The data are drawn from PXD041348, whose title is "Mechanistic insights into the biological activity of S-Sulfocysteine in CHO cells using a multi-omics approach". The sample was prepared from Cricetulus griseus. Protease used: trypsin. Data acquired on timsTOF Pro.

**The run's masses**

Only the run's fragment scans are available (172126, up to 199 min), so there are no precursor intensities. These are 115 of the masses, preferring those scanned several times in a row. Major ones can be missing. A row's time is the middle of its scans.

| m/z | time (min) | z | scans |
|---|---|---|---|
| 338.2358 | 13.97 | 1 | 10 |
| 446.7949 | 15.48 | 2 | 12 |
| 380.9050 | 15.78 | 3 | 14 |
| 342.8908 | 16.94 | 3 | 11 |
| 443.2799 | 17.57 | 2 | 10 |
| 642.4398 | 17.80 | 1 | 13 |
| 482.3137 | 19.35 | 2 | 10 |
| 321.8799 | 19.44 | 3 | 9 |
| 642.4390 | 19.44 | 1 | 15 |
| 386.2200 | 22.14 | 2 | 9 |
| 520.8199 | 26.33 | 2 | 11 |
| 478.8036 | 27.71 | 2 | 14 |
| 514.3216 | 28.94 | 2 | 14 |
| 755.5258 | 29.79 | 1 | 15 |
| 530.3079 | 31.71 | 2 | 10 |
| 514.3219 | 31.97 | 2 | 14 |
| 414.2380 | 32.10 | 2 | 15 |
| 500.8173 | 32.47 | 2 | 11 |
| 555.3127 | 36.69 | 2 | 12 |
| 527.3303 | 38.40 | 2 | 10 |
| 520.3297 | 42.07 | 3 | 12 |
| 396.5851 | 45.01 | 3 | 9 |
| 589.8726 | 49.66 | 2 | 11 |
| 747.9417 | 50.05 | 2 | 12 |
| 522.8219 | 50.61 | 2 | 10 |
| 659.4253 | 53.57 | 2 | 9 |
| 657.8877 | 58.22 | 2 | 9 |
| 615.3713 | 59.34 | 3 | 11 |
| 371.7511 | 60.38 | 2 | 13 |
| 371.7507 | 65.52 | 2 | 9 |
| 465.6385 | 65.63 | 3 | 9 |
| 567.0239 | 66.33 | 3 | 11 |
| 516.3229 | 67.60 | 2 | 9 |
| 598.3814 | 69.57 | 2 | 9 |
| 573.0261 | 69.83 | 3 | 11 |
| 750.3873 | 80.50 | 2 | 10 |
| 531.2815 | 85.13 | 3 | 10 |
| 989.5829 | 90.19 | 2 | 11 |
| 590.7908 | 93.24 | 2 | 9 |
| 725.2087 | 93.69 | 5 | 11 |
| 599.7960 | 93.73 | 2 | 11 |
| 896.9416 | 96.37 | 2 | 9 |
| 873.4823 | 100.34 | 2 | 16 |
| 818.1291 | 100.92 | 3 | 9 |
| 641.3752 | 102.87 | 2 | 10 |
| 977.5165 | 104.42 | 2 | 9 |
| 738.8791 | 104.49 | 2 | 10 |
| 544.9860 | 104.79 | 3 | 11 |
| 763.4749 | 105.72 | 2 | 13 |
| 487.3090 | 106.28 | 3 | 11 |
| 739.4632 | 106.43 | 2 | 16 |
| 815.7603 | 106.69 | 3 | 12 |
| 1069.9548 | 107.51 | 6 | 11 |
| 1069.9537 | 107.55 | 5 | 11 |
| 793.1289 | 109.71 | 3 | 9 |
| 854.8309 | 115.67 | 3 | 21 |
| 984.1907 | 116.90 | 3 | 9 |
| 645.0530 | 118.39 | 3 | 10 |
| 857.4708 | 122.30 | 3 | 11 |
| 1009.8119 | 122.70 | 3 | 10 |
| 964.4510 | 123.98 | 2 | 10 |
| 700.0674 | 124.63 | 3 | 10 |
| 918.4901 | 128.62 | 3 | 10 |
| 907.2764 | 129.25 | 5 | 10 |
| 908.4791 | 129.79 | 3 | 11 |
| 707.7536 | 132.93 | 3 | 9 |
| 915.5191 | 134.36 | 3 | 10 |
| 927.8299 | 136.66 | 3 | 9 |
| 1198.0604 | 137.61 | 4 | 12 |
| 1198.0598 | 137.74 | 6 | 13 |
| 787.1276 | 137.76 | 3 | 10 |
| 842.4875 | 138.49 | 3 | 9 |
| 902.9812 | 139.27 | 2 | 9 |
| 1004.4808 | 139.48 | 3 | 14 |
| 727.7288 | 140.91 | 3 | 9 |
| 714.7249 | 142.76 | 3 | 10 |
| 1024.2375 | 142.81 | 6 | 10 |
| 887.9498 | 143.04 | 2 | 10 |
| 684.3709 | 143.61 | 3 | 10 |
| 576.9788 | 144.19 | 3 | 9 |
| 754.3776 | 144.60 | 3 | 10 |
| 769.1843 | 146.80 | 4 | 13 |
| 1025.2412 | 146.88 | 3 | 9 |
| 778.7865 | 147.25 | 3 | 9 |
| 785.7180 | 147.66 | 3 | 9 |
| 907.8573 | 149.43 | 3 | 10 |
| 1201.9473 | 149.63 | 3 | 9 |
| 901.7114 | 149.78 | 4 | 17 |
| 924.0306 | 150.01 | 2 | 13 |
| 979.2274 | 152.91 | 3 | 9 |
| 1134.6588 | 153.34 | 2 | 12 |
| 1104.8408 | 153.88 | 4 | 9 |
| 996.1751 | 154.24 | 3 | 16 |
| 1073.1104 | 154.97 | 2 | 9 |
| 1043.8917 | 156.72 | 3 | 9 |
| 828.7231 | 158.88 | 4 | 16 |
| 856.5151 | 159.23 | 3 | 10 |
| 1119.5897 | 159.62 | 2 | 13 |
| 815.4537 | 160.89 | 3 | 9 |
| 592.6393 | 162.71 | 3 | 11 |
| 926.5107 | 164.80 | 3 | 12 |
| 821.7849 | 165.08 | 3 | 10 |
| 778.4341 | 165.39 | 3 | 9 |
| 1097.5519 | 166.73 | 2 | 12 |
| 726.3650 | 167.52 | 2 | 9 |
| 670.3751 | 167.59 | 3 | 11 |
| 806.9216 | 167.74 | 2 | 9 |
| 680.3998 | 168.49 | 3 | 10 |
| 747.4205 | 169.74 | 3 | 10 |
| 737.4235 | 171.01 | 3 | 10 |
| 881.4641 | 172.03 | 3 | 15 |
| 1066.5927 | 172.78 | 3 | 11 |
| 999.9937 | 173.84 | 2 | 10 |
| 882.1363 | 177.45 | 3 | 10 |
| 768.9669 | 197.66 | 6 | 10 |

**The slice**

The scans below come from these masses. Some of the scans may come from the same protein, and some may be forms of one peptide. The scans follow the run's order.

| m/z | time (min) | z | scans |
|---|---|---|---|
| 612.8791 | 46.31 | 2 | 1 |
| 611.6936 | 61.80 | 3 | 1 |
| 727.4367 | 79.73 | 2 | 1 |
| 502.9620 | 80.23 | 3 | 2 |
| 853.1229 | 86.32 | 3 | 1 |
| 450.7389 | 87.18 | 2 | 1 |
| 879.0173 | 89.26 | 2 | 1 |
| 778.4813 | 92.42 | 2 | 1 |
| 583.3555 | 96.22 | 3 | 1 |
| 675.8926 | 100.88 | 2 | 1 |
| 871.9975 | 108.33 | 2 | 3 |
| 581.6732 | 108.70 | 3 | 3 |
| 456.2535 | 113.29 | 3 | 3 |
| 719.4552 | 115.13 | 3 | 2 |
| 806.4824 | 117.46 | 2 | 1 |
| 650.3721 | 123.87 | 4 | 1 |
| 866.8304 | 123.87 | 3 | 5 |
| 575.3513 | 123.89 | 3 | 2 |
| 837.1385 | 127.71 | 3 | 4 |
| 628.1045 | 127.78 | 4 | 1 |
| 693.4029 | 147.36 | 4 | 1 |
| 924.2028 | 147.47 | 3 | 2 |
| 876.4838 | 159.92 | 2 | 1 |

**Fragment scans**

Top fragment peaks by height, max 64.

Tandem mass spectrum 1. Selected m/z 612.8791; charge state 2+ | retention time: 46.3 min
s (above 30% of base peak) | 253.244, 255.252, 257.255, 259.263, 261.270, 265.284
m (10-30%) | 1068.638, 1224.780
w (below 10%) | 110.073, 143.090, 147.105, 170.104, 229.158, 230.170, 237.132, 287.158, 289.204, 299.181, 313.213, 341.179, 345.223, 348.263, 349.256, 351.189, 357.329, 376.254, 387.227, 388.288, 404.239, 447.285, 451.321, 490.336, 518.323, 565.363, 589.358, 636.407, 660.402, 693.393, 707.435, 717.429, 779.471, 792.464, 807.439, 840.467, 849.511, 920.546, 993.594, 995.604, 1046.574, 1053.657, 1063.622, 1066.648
Assignments: 451.321 y(1)+, 565.363 y(3)+, 636.407 y(4)+, 707.435 y(5)+, 849.511 y(7)+, 376.254 b(1)+, 447.285 b(2)+, 518.323 b(3)+, 589.358 b(4)+, 660.402 b(5)+, 717.429 b(6)+, 348.263 a(1)+, 490.336 a(3)+
Top candidate: [TMTpro]-AAAAAGGK[TMTpro] (prob. 90%)

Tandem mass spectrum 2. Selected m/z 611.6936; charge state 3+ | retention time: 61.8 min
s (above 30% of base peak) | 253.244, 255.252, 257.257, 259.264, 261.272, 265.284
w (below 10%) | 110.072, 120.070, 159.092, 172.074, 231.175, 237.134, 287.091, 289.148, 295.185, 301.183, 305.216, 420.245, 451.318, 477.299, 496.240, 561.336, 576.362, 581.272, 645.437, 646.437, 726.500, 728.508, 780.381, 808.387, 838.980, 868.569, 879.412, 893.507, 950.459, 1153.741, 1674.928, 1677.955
Assignments: 451.318 y(1)+, 420.245 b(1)+, 808.387 b(4)+, 879.412 b(5)+, 950.459 b(6)+, 305.216 tag ion
Top candidate: [TMTpro]-DC[Carbamidomethyl]VEAAK[TMTpro]K[TMTpro] (prob. 90%)

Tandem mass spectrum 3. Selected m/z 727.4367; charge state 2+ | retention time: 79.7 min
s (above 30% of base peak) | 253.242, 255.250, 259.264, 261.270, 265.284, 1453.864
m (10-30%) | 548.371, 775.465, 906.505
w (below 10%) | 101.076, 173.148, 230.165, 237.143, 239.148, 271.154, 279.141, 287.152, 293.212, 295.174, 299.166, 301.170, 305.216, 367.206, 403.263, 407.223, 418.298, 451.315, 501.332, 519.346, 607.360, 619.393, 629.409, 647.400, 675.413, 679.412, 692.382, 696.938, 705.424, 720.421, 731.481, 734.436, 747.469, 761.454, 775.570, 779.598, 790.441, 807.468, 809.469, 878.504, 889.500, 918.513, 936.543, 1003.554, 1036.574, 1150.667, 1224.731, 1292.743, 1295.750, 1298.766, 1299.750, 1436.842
Assignments: 451.315 y(1)+, 548.371 y(2)+, 679.412 y(3)+, 807.468 y(4)+, 1036.574 y(6)+, 418.298 b(1)+, 519.346 b(2)+, 647.400 b(3)+, 775.465 b(4)+, 906.505 b(5)+, 1003.554 b(6)+, 790.441 y(4)-NH3+, 918.513 y(5)-NH3+, 501.332 b(2)-H2O+, 747.469 a(4)+, 878.504 a(5)+, 1453.864 parent+, 305.216 tag ion
Top candidate: [TMTpro]-ITQQMPK[TMTpro] (prob. 90%)

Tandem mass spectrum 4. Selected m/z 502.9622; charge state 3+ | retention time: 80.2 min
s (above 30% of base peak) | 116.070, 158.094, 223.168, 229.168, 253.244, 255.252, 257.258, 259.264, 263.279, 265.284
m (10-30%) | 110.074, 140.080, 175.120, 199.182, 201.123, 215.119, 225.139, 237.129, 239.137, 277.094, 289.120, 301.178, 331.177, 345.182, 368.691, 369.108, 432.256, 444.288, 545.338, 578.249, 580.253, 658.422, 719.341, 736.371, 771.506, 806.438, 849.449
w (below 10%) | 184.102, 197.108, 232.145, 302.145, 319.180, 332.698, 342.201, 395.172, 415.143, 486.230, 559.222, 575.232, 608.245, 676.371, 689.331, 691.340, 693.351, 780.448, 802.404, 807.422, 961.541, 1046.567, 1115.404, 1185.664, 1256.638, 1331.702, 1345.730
Assignments: 175.120 y(1)+, 232.145 y(2)+, 432.256 y(4)+, 545.338 y(5)+, 658.422 y(6)+, 771.506 y(7)+, 1046.567 y(9)+, 736.371 b(3)+, 368.691 b(3)++, 849.449 b(4)+, 158.094 y(1)-NH3+, 302.145 y(3)-NH3+, 719.341 b(3)-NH3+
Top candidate: [TMTpro]-RC[Carbamidomethyl]DIIIISGR (prob. 99%)

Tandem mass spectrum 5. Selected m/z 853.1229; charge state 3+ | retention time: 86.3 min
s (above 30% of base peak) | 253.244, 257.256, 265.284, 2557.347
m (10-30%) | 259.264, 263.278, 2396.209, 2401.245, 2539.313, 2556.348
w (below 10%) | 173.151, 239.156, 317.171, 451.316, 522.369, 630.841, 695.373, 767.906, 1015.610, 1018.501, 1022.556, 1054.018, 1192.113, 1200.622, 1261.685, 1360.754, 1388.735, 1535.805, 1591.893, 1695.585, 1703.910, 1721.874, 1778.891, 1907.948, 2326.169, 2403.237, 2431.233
Assignments: 451.316 y(1)+, 1022.556 y(7)+, 1015.610 b(3)+, 630.841 b(5)++, 1388.735 b(6)+, 1535.805 b(7)+, 1721.874 b(9)+, 1778.891 b(10)+, 1907.948 b(11)+, 1018.501 b(12)++, 1054.018 b(13)++, 1360.754 a(6)+, 2557.347 parent+
Top candidate: [TMTpro]-YK[TMTpro]DMNQFGEGEQAK[TMTpro] (prob. 90%)

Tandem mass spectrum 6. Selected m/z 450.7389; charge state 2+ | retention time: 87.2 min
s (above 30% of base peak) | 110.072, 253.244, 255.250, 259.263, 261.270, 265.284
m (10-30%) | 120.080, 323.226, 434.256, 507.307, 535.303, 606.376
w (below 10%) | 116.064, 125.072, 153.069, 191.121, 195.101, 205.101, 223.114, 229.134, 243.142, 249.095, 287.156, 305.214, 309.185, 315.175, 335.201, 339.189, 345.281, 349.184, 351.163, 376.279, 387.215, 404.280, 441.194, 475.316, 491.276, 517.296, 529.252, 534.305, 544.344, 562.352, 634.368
Assignments: none made
Top candidate: not identified

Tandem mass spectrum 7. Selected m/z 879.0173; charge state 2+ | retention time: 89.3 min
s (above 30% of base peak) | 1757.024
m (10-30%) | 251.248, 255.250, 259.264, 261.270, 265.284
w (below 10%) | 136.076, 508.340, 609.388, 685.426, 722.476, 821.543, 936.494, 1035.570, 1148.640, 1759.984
Assignments: 508.340 y(2)+, 609.388 y(3)+, 722.476 y(4)+, 821.543 y(5)+, 936.494 b(6)+, 1035.570 b(7)+, 1148.640 b(8)+, 1757.024 parent+
Top candidate: [TMTpro]-SNSETIVITGK[TMTpro] (prob. 90%)

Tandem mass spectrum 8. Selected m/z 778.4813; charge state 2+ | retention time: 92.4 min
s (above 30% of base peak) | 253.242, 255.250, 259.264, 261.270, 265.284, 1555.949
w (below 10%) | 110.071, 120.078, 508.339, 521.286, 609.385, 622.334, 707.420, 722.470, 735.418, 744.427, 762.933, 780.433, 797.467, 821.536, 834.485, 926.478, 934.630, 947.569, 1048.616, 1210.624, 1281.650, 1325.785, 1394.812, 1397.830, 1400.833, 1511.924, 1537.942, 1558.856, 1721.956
Against scan 7, this peptide measures about 201.07 Da lighter. Shared peaks include scan 7's y(2)+, y(3)+, y(4)+ and y(5)+. Shifted by that mass: scan 7's b(6)+ to 735.418 (b(4)+ here), b(7)+ to 834.485 (b(5)+ here), b(8)+ to 947.569 (b(6)+ here).
Assignments: 508.339 y(2)+, 609.385 y(3)+, 722.470 y(4)+, 821.536 y(5)+, 934.630 y(6)+, 521.286 b(2)+, 622.334 b(3)+, 735.418 b(4)+, 834.485 b(5)+, 947.569 b(6)+, 1048.616 b(7)+, 707.420 a(4)+, 1555.949 parent+
Top candidate: [TMTpro]-SETIVITGK[TMTpro] (prob. 90%)

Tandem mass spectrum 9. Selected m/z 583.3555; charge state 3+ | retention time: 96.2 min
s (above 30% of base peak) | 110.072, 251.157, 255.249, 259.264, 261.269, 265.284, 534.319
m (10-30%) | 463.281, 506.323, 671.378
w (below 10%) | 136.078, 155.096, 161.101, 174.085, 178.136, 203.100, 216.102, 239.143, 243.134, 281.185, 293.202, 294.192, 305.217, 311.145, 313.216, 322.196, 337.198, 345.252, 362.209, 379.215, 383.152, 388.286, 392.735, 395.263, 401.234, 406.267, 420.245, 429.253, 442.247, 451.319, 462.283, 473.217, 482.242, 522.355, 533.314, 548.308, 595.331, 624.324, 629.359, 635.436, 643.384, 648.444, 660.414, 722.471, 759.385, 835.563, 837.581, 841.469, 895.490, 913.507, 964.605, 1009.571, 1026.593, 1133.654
Assignments: 451.319 y(1)+, 522.355 y(2)+, 635.436 y(3)+, 722.471 y(4)+, 835.563 y(5)+, 964.605 y(6)+, 643.384 y(9)++, 406.267 b(1)+, 463.281 b(2)+, 534.319 b(3)+, 671.378 b(4)+, 392.735 b(5)++, 913.507 b(6)+, 1026.593 b(7)+, 895.490 b(6)-H2O+, 548.308 b(8)-H2O++, 506.323 a(3)+, 110.072 Imm-H
Top candidate: [TMTpro]-TGAHLELSLAK[TMTpro] (prob. 99%)

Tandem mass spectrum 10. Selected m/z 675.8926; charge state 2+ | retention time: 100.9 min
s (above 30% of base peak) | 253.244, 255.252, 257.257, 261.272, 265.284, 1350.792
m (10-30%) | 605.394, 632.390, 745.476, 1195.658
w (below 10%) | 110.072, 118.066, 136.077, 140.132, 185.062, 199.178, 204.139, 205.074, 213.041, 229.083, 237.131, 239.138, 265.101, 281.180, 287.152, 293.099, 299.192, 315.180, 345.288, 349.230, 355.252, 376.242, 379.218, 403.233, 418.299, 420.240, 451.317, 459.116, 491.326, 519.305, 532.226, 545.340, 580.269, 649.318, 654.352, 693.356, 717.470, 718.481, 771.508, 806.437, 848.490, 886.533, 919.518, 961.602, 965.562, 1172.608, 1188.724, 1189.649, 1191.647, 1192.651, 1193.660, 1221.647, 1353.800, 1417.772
Compared with scan 4, this peptide measures about 156.09 Da lighter. The peaks in common include scan 4's y(5)+ and y(7)+. Shifted by that mass: that scan's b(3)+ to 580.269 (b(2)+ here), b(4)+ to 693.356 (b(3)+ here).
Assignments: 545.340 y(5)+, 771.508 y(7)+, 886.533 y(8)+, 580.269 b(2)+, 693.356 b(3)+, 806.437 b(4)+, 919.518 b(5)+
Top candidate: [TMTpro]-C[Carbamidomethyl]DIIIISGR (prob. 90%)
Likely co-fragmented peptide: [TMTpro]-DVLIPGK[TMTpro], charge 2, m/z 675.44; its peaks: 451.317 y(1)+, 519.305 b(2)+, 605.394 y(3)+, 632.390 b(3)+, 718.481 y(4)+, 745.476 b(4)+

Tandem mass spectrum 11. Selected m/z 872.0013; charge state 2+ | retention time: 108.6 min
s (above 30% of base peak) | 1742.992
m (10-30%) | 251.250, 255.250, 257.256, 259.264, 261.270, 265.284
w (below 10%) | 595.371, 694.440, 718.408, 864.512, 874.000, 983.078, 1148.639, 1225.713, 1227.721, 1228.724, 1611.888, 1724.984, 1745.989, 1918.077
Assignments: 595.371 y(3)+, 694.440 y(4)+, 718.408 b(4)+, 1148.639 b(8)+, 1742.992 parent+
Top candidate: [TMTpro]-DQGLSIMVSGK[TMTpro] (prob. 90%)

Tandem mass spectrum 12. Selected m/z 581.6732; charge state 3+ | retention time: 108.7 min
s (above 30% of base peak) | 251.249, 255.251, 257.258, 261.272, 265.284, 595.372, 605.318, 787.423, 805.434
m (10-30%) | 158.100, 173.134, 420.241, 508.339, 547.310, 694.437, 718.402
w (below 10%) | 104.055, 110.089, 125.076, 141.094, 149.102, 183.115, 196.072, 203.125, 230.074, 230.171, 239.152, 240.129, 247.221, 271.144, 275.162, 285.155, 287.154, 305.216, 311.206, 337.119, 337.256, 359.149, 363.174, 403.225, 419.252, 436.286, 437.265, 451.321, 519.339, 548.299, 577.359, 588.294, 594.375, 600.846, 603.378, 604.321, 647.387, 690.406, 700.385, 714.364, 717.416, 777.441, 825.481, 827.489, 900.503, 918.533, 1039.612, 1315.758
The same neutral mass as scan 11, in a different charge state and at about the same time. The peaks in common include scan 11's b(4)+, y(3)+ and y(4)+.
Assignments: 451.321 y(1)+, 508.339 y(2)+, 595.372 y(3)+, 694.437 y(4)+, 825.481 y(5)+, 420.241 b(1)+, 548.299 b(2)+, 605.318 b(3)+, 718.402 b(4)+, 805.434 b(5)+, 918.533 b(6)+, 577.359 y(3)-H2O+, 588.294 b(3)-NH3+, 700.385 b(4)-H2O+, 787.423 b(5)-H2O+, 900.503 b(6)-H2O+, 690.406 a(4)+, 777.441 a(5)+, 104.055 Imm-M, 305.216 tag ion
Top candidate: [TMTpro]-DQGLSIMVSGK[TMTpro] (prob. 99%)

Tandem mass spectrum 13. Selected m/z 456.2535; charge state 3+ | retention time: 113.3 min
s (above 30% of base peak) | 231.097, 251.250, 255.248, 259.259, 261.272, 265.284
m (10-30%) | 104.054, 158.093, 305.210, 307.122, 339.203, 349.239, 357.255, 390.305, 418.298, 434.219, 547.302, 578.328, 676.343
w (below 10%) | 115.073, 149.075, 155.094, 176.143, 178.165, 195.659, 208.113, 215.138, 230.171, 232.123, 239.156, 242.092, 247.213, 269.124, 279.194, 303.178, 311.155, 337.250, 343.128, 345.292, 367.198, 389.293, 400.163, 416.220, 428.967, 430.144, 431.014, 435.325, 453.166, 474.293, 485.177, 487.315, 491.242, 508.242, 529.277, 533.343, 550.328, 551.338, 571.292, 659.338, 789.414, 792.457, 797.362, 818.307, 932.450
Assignments: 303.178 y(2)+, 434.219 y(3)+, 547.302 y(4)+, 676.343 y(5)+, 418.298 b(1)+, 578.328 b(2)+, 158.093 y(1)-NH3+, 390.305 a(1)+, 550.328 a(2)+, 104.054 Imm-M
Top candidate: [TMTpro]-IC[Carbamidomethyl]LEIMQR (prob. 99%)

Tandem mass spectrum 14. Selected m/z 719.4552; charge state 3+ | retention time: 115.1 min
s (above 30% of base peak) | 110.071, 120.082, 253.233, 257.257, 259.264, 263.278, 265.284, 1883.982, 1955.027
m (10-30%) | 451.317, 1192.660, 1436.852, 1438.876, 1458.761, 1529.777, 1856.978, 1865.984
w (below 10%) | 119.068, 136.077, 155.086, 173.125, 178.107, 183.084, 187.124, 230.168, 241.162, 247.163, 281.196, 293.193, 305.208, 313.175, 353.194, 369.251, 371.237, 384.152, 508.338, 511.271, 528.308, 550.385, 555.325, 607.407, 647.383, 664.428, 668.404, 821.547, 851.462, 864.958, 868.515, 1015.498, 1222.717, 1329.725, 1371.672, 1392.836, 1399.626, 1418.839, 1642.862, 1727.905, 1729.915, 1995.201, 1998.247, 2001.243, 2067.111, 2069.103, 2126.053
Assignments: 451.317 y(1)+, 508.338 y(2)+, 607.407 y(3)+, 821.547 y(5)+, 555.325 b(4)++, 1222.717 b(5)+, 668.404 b(6)++, 1436.852 b(7)+, 1418.839 b(7)-H2O+
Top candidate: [TMTpro]-K[TMTpro]EQDLITIVGK[TMTpro] (prob. 90%)

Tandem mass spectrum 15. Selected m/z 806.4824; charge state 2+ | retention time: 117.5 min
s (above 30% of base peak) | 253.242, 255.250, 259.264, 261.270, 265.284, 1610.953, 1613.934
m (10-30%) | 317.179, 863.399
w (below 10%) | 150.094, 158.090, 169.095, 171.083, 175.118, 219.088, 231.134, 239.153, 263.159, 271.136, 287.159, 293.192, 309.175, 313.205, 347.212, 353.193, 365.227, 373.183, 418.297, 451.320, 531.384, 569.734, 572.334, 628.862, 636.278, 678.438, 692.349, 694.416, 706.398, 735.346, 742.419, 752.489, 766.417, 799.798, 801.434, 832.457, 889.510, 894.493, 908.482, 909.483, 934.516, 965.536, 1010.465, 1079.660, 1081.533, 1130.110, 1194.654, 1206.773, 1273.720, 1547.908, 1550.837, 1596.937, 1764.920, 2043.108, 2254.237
Assignments: 451.320 y(1)+, 766.417 y(4)+, 934.516 y(6)+, 1194.654 y(8)+, 418.297 b(1)+, 531.384 b(2)+, 678.438 b(3)+
Top candidate: [TMTpro]-IIFPAAEDK[TMTpro] (prob. 90%)

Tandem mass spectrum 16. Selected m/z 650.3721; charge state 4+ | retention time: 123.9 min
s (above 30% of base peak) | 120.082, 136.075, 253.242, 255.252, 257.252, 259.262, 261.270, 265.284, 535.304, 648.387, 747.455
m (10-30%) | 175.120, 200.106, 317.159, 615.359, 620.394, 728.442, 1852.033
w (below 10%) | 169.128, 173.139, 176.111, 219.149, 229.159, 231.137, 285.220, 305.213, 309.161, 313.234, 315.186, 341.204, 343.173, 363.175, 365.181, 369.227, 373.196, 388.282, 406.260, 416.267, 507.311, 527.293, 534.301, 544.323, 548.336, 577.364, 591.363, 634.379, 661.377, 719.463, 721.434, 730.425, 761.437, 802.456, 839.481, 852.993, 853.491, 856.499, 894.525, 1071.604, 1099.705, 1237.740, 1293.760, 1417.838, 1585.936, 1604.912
Assignments: 175.120 y(1)+, 416.267 y(4)+, 544.323 y(5)+, 615.359 y(6)+, 728.442 y(7)+, 856.499 y(8)+, 1417.838 y(10)+, 802.456 y(12)++, 852.993 y(13)++, 1852.033 y(14)+, 406.260 b(1)+, 535.304 b(2)+, 648.387 b(3)+, 747.455 b(4)+, 894.525 b(5)+, 527.293 y(5)-NH3+, 839.481 y(8)-NH3+, 507.311 a(2)+, 620.394 a(3)+, 719.463 a(4)+, 120.082 Imm-F, 305.213 tag ion, 853.491 y(13)++ isotope
Top candidate: [TMTpro]-TEIVFTGEK[TMTpro]EQLAQAVAR (prob. 99%)

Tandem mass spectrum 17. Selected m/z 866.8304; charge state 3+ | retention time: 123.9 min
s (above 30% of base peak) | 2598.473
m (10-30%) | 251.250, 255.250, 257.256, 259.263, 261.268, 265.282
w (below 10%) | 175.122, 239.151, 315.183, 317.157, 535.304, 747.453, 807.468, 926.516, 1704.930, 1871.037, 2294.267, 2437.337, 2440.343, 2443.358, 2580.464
Same neutral mass as scan 16, at another charge and at about the same time. The peaks in common include scan 16's b(2)+, b(4)+ and y(1)+.
Assignments: 175.122 y(1)+, 1704.930 y(13)+, 926.516 y(14)++, 535.304 b(2)+, 747.453 b(4)+, 807.468 b(9)++, 1871.037 b(11)+, 2598.473 parent+
Top candidate: [TMTpro]-TEIVFTGEK[TMTpro]EQLAQAVAR (prob. 90%)

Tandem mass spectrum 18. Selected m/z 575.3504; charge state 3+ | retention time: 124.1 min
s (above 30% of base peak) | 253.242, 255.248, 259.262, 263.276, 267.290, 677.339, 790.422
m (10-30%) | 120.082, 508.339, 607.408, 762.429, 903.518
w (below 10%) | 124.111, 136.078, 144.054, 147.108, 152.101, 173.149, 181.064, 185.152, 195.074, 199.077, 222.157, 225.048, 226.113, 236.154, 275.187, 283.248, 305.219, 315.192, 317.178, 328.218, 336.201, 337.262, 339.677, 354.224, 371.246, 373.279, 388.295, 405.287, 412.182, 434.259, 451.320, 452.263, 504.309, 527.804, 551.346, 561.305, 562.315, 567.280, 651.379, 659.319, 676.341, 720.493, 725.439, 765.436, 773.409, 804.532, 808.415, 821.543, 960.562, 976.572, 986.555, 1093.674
Relative to scan 14, the neutral mass is about 432.31 Da lighter. Shared peaks include that scan's y(1)+, y(2)+, y(3)+ and y(5)+.
Assignments: 451.320 y(1)+, 508.339 y(2)+, 607.408 y(3)+, 720.493 y(4)+, 821.543 y(5)+, 434.259 b(1)+, 562.315 b(2)+, 677.339 b(3)+, 790.422 b(4)+, 903.518 b(5)+, 659.319 b(3)-H2O+, 773.409 b(4)-NH3+, 986.555 b(6)-H2O+, 762.429 a(4)+
Top candidate: [TMTpro]-EQDLITIVGK[TMTpro] (prob. 99%)

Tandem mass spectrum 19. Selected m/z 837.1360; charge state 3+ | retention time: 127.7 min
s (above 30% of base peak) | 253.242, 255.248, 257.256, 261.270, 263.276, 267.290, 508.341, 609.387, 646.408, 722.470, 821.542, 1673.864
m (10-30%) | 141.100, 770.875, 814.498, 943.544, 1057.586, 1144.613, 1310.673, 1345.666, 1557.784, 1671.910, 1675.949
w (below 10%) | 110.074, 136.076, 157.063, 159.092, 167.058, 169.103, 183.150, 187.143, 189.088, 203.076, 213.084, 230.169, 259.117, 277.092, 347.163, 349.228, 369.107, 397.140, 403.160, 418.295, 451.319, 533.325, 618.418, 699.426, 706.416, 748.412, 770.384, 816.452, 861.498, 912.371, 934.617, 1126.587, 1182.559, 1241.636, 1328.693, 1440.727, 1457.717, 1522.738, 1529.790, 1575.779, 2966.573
Compared with scan 7, this peptide measures about 752.37 Da heavier. Shared peaks include scan 7's y(2)+, y(3)+, y(4)+ and y(5)+.
Assignments: 451.319 y(1)+, 508.341 y(2)+, 609.387 y(3)+, 722.470 y(4)+, 821.542 y(5)+, 934.617 y(6)+, 418.295 b(1)+, 533.325 b(2)+, 646.408 b(3)+, 814.498 b(5)+, 943.544 b(6)+, 1057.586 b(7)+, 1144.613 b(8)+, 1575.779 b(12)+, 1241.636 b(9)-NH3+, 1457.717 b(11)-NH3+, 618.418 a(3)+
Top candidate: [TMTpro]-IDLPAENSNSETIVITGK[TMTpro] (prob. 99%)

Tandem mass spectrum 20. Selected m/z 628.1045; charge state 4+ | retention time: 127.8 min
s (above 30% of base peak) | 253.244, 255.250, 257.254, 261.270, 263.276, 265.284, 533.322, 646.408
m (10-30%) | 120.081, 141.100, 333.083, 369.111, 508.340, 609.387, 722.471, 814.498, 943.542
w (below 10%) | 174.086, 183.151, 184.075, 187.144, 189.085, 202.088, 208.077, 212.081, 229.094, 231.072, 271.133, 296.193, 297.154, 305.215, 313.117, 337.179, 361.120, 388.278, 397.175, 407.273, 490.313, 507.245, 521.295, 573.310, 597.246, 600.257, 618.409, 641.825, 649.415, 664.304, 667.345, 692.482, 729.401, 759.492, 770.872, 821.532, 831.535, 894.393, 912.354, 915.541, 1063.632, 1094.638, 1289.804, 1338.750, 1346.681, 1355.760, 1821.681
Same neutral mass as scan 19, in a different charge state and at about the same time. Shared peaks include that scan's b(2)+, b(3)+, b(5)+, b(6)+, y(2)+, y(3)+, y(4)+ and y(5)+.
Assignments: 508.340 y(2)+, 609.387 y(3)+, 722.471 y(4)+, 821.532 y(5)+, 533.322 b(2)+, 646.408 b(3)+, 814.498 b(5)+, 943.542 b(6)+, 296.193 y(3)-H2O++, 618.409 a(3)+, 915.541 a(6)+, 305.215 tag ion
Top candidate: [TMTpro]-IDLPAENSNSETIVITGK[TMTpro] (prob. 90%)

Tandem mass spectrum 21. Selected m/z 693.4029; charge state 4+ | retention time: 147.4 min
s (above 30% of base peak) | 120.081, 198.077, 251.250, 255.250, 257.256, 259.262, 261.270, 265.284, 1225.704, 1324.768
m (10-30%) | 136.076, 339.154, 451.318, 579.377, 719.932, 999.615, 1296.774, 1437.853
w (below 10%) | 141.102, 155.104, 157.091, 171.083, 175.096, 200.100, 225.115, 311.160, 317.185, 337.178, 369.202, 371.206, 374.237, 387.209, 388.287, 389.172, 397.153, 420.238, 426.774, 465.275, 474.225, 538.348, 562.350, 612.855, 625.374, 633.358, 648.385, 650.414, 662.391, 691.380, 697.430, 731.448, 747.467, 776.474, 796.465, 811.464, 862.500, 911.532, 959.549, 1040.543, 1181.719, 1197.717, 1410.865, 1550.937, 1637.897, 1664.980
Assignments: 451.318 y(1)+, 579.377 y(2)+, 650.414 y(3)+, 747.467 y(4)+, 374.237 y(4)++, 862.500 y(5)+, 959.549 y(6)+, 420.238 b(1)+, 426.774 b(2)++, 999.615 b(3)+, 1225.704 b(5)+, 1324.768 b(6)+, 1437.853 b(7)+, 1550.937 b(8)+, 1664.980 b(9)+, 562.350 y(2)-NH3+, 1197.717 a(5)+, 1296.774 a(6)+, 120.081 Imm-F
Top candidate: [TMTpro]-DK[TMTpro]FPEVIINFPDPAQK[TMTpro] (prob. 99%)

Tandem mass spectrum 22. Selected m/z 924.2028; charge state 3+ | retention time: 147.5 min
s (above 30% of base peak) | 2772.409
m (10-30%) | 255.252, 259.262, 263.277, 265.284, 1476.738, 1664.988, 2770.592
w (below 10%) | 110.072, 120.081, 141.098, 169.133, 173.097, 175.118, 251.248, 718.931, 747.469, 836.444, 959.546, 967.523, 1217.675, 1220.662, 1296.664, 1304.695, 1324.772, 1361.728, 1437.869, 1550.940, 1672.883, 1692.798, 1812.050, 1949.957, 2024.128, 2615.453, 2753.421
The same neutral mass as scan 21, at another charge and at about the same time. Recurring here: scan 21's b(6)+, b(7)+, b(8)+, b(9)+, y(4)+ and y(6)+.
Assignments: 747.469 y(4)+, 959.546 y(6)+, 1220.662 y(8)+, 1324.772 b(6)+, 1437.869 b(7)+, 1550.940 b(8)+, 1664.988 b(9)+, 1812.050 b(10)+, 2024.128 b(12)+, 2770.592 parent+, 120.081 Imm-F
Top candidate: [TMTpro]-DK[TMTpro]FPEVIINFPDPAQK[TMTpro] (prob. 90%)
Likely co-fragmented peptide: [TMTpro]-FVDGLMIHSGDPVNYYVDTAVR, charge 3, m/z 924.81; its peaks: 175.118 y(1)+, 967.523 b(6)+, 1296.664 y(11)+, 1304.695 b(9)+, 1476.738 b(11)+, 1692.798 y(15)+

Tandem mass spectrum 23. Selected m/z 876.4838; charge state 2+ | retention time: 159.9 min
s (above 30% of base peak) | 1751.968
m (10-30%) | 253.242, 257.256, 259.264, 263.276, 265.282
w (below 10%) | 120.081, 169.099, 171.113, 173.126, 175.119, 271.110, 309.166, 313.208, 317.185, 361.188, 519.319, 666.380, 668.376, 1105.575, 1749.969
Assignments: 175.119 y(1)+, 519.319 b(2)+, 666.380 b(3)+, 1751.968 parent+, 120.081 Imm-F
Top candidate: [TMTpro]-VDFPTAIGMVLER (prob. 90%)

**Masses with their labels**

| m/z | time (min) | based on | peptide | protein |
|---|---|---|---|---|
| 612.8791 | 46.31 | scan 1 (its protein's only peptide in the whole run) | [TMTpro]-AAAAAGGK[TMTpro] | Bahcc1 (rests on one peptide) |
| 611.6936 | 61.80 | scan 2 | [TMTpro]-DC[Carbamidomethyl]VEAAK[TMTpro]K[TMTpro] | Hdlbp |
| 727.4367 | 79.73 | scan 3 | [TMTpro]-ITQQMPK[TMTpro] | Hdlbp |
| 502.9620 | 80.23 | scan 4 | [TMTpro]-RC[Carbamidomethyl]DIIIISGR | Hdlbp |
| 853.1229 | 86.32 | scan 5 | [TMTpro]-YK[TMTpro]DMNQFGEGEQAK[TMTpro] | Hdlbp |
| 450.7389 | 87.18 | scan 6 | unknown | - |
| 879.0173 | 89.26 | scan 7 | [TMTpro]-SNSETIVITGK[TMTpro] | Hdlbp |
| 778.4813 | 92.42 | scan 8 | [TMTpro]-SETIVITGK[TMTpro] | Hdlbp |
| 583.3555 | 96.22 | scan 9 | [TMTpro]-TGAHLELSLAK[TMTpro] | Hdlbp |
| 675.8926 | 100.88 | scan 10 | [TMTpro]-C[Carbamidomethyl]DIIIISGR | Hdlbp |
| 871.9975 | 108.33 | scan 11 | [TMTpro]-DQGLSIMVSGK[TMTpro] | Hdlbp |
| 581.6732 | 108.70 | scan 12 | [TMTpro]-DQGLSIMVSGK[TMTpro] | Hdlbp |
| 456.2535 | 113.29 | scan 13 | [TMTpro]-IC[Carbamidomethyl]LEIMQR | Hdlbp |
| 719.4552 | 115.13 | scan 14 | [TMTpro]-K[TMTpro]EQDLITIVGK[TMTpro] | Hdlbp |
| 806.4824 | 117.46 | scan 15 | [TMTpro]-IIFPAAEDK[TMTpro] | Hdlbp |
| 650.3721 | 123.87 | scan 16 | [TMTpro]-TEIVFTGEK[TMTpro]EQLAQAVAR | Hdlbp |
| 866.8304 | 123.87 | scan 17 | [TMTpro]-TEIVFTGEK[TMTpro]EQLAQAVAR | Hdlbp |
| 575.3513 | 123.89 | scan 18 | [TMTpro]-EQDLITIVGK[TMTpro] | Hdlbp |
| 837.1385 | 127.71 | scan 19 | [TMTpro]-IDLPAENSNSETIVITGK[TMTpro] | Hdlbp |
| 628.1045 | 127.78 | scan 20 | [TMTpro]-IDLPAENSNSETIVITGK[TMTpro] | Hdlbp |
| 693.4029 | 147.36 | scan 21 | [TMTpro]-DK[TMTpro]FPEVIINFPDPAQK[TMTpro] | Hdlbp |
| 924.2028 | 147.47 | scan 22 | [TMTpro]-DK[TMTpro]FPEVIINFPDPAQK[TMTpro] | Hdlbp |
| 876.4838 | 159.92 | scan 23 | [TMTpro]-VDFPTAIGMVLER | Actl6a |

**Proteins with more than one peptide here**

- Scans 2, 3, 4, 5, 7, 8, 9, 10, 11, 12, 13, 14, 15, 16, 17, 18, 19, 20, 21 and 22: 16 peptides of Vigilin (Hdlbp, G3H4V0). These scans cover residues 89-132, 266-283, 390-396, 535-550, 615-632, 761-779, 854-861 and 947-956 of its 1268 residues.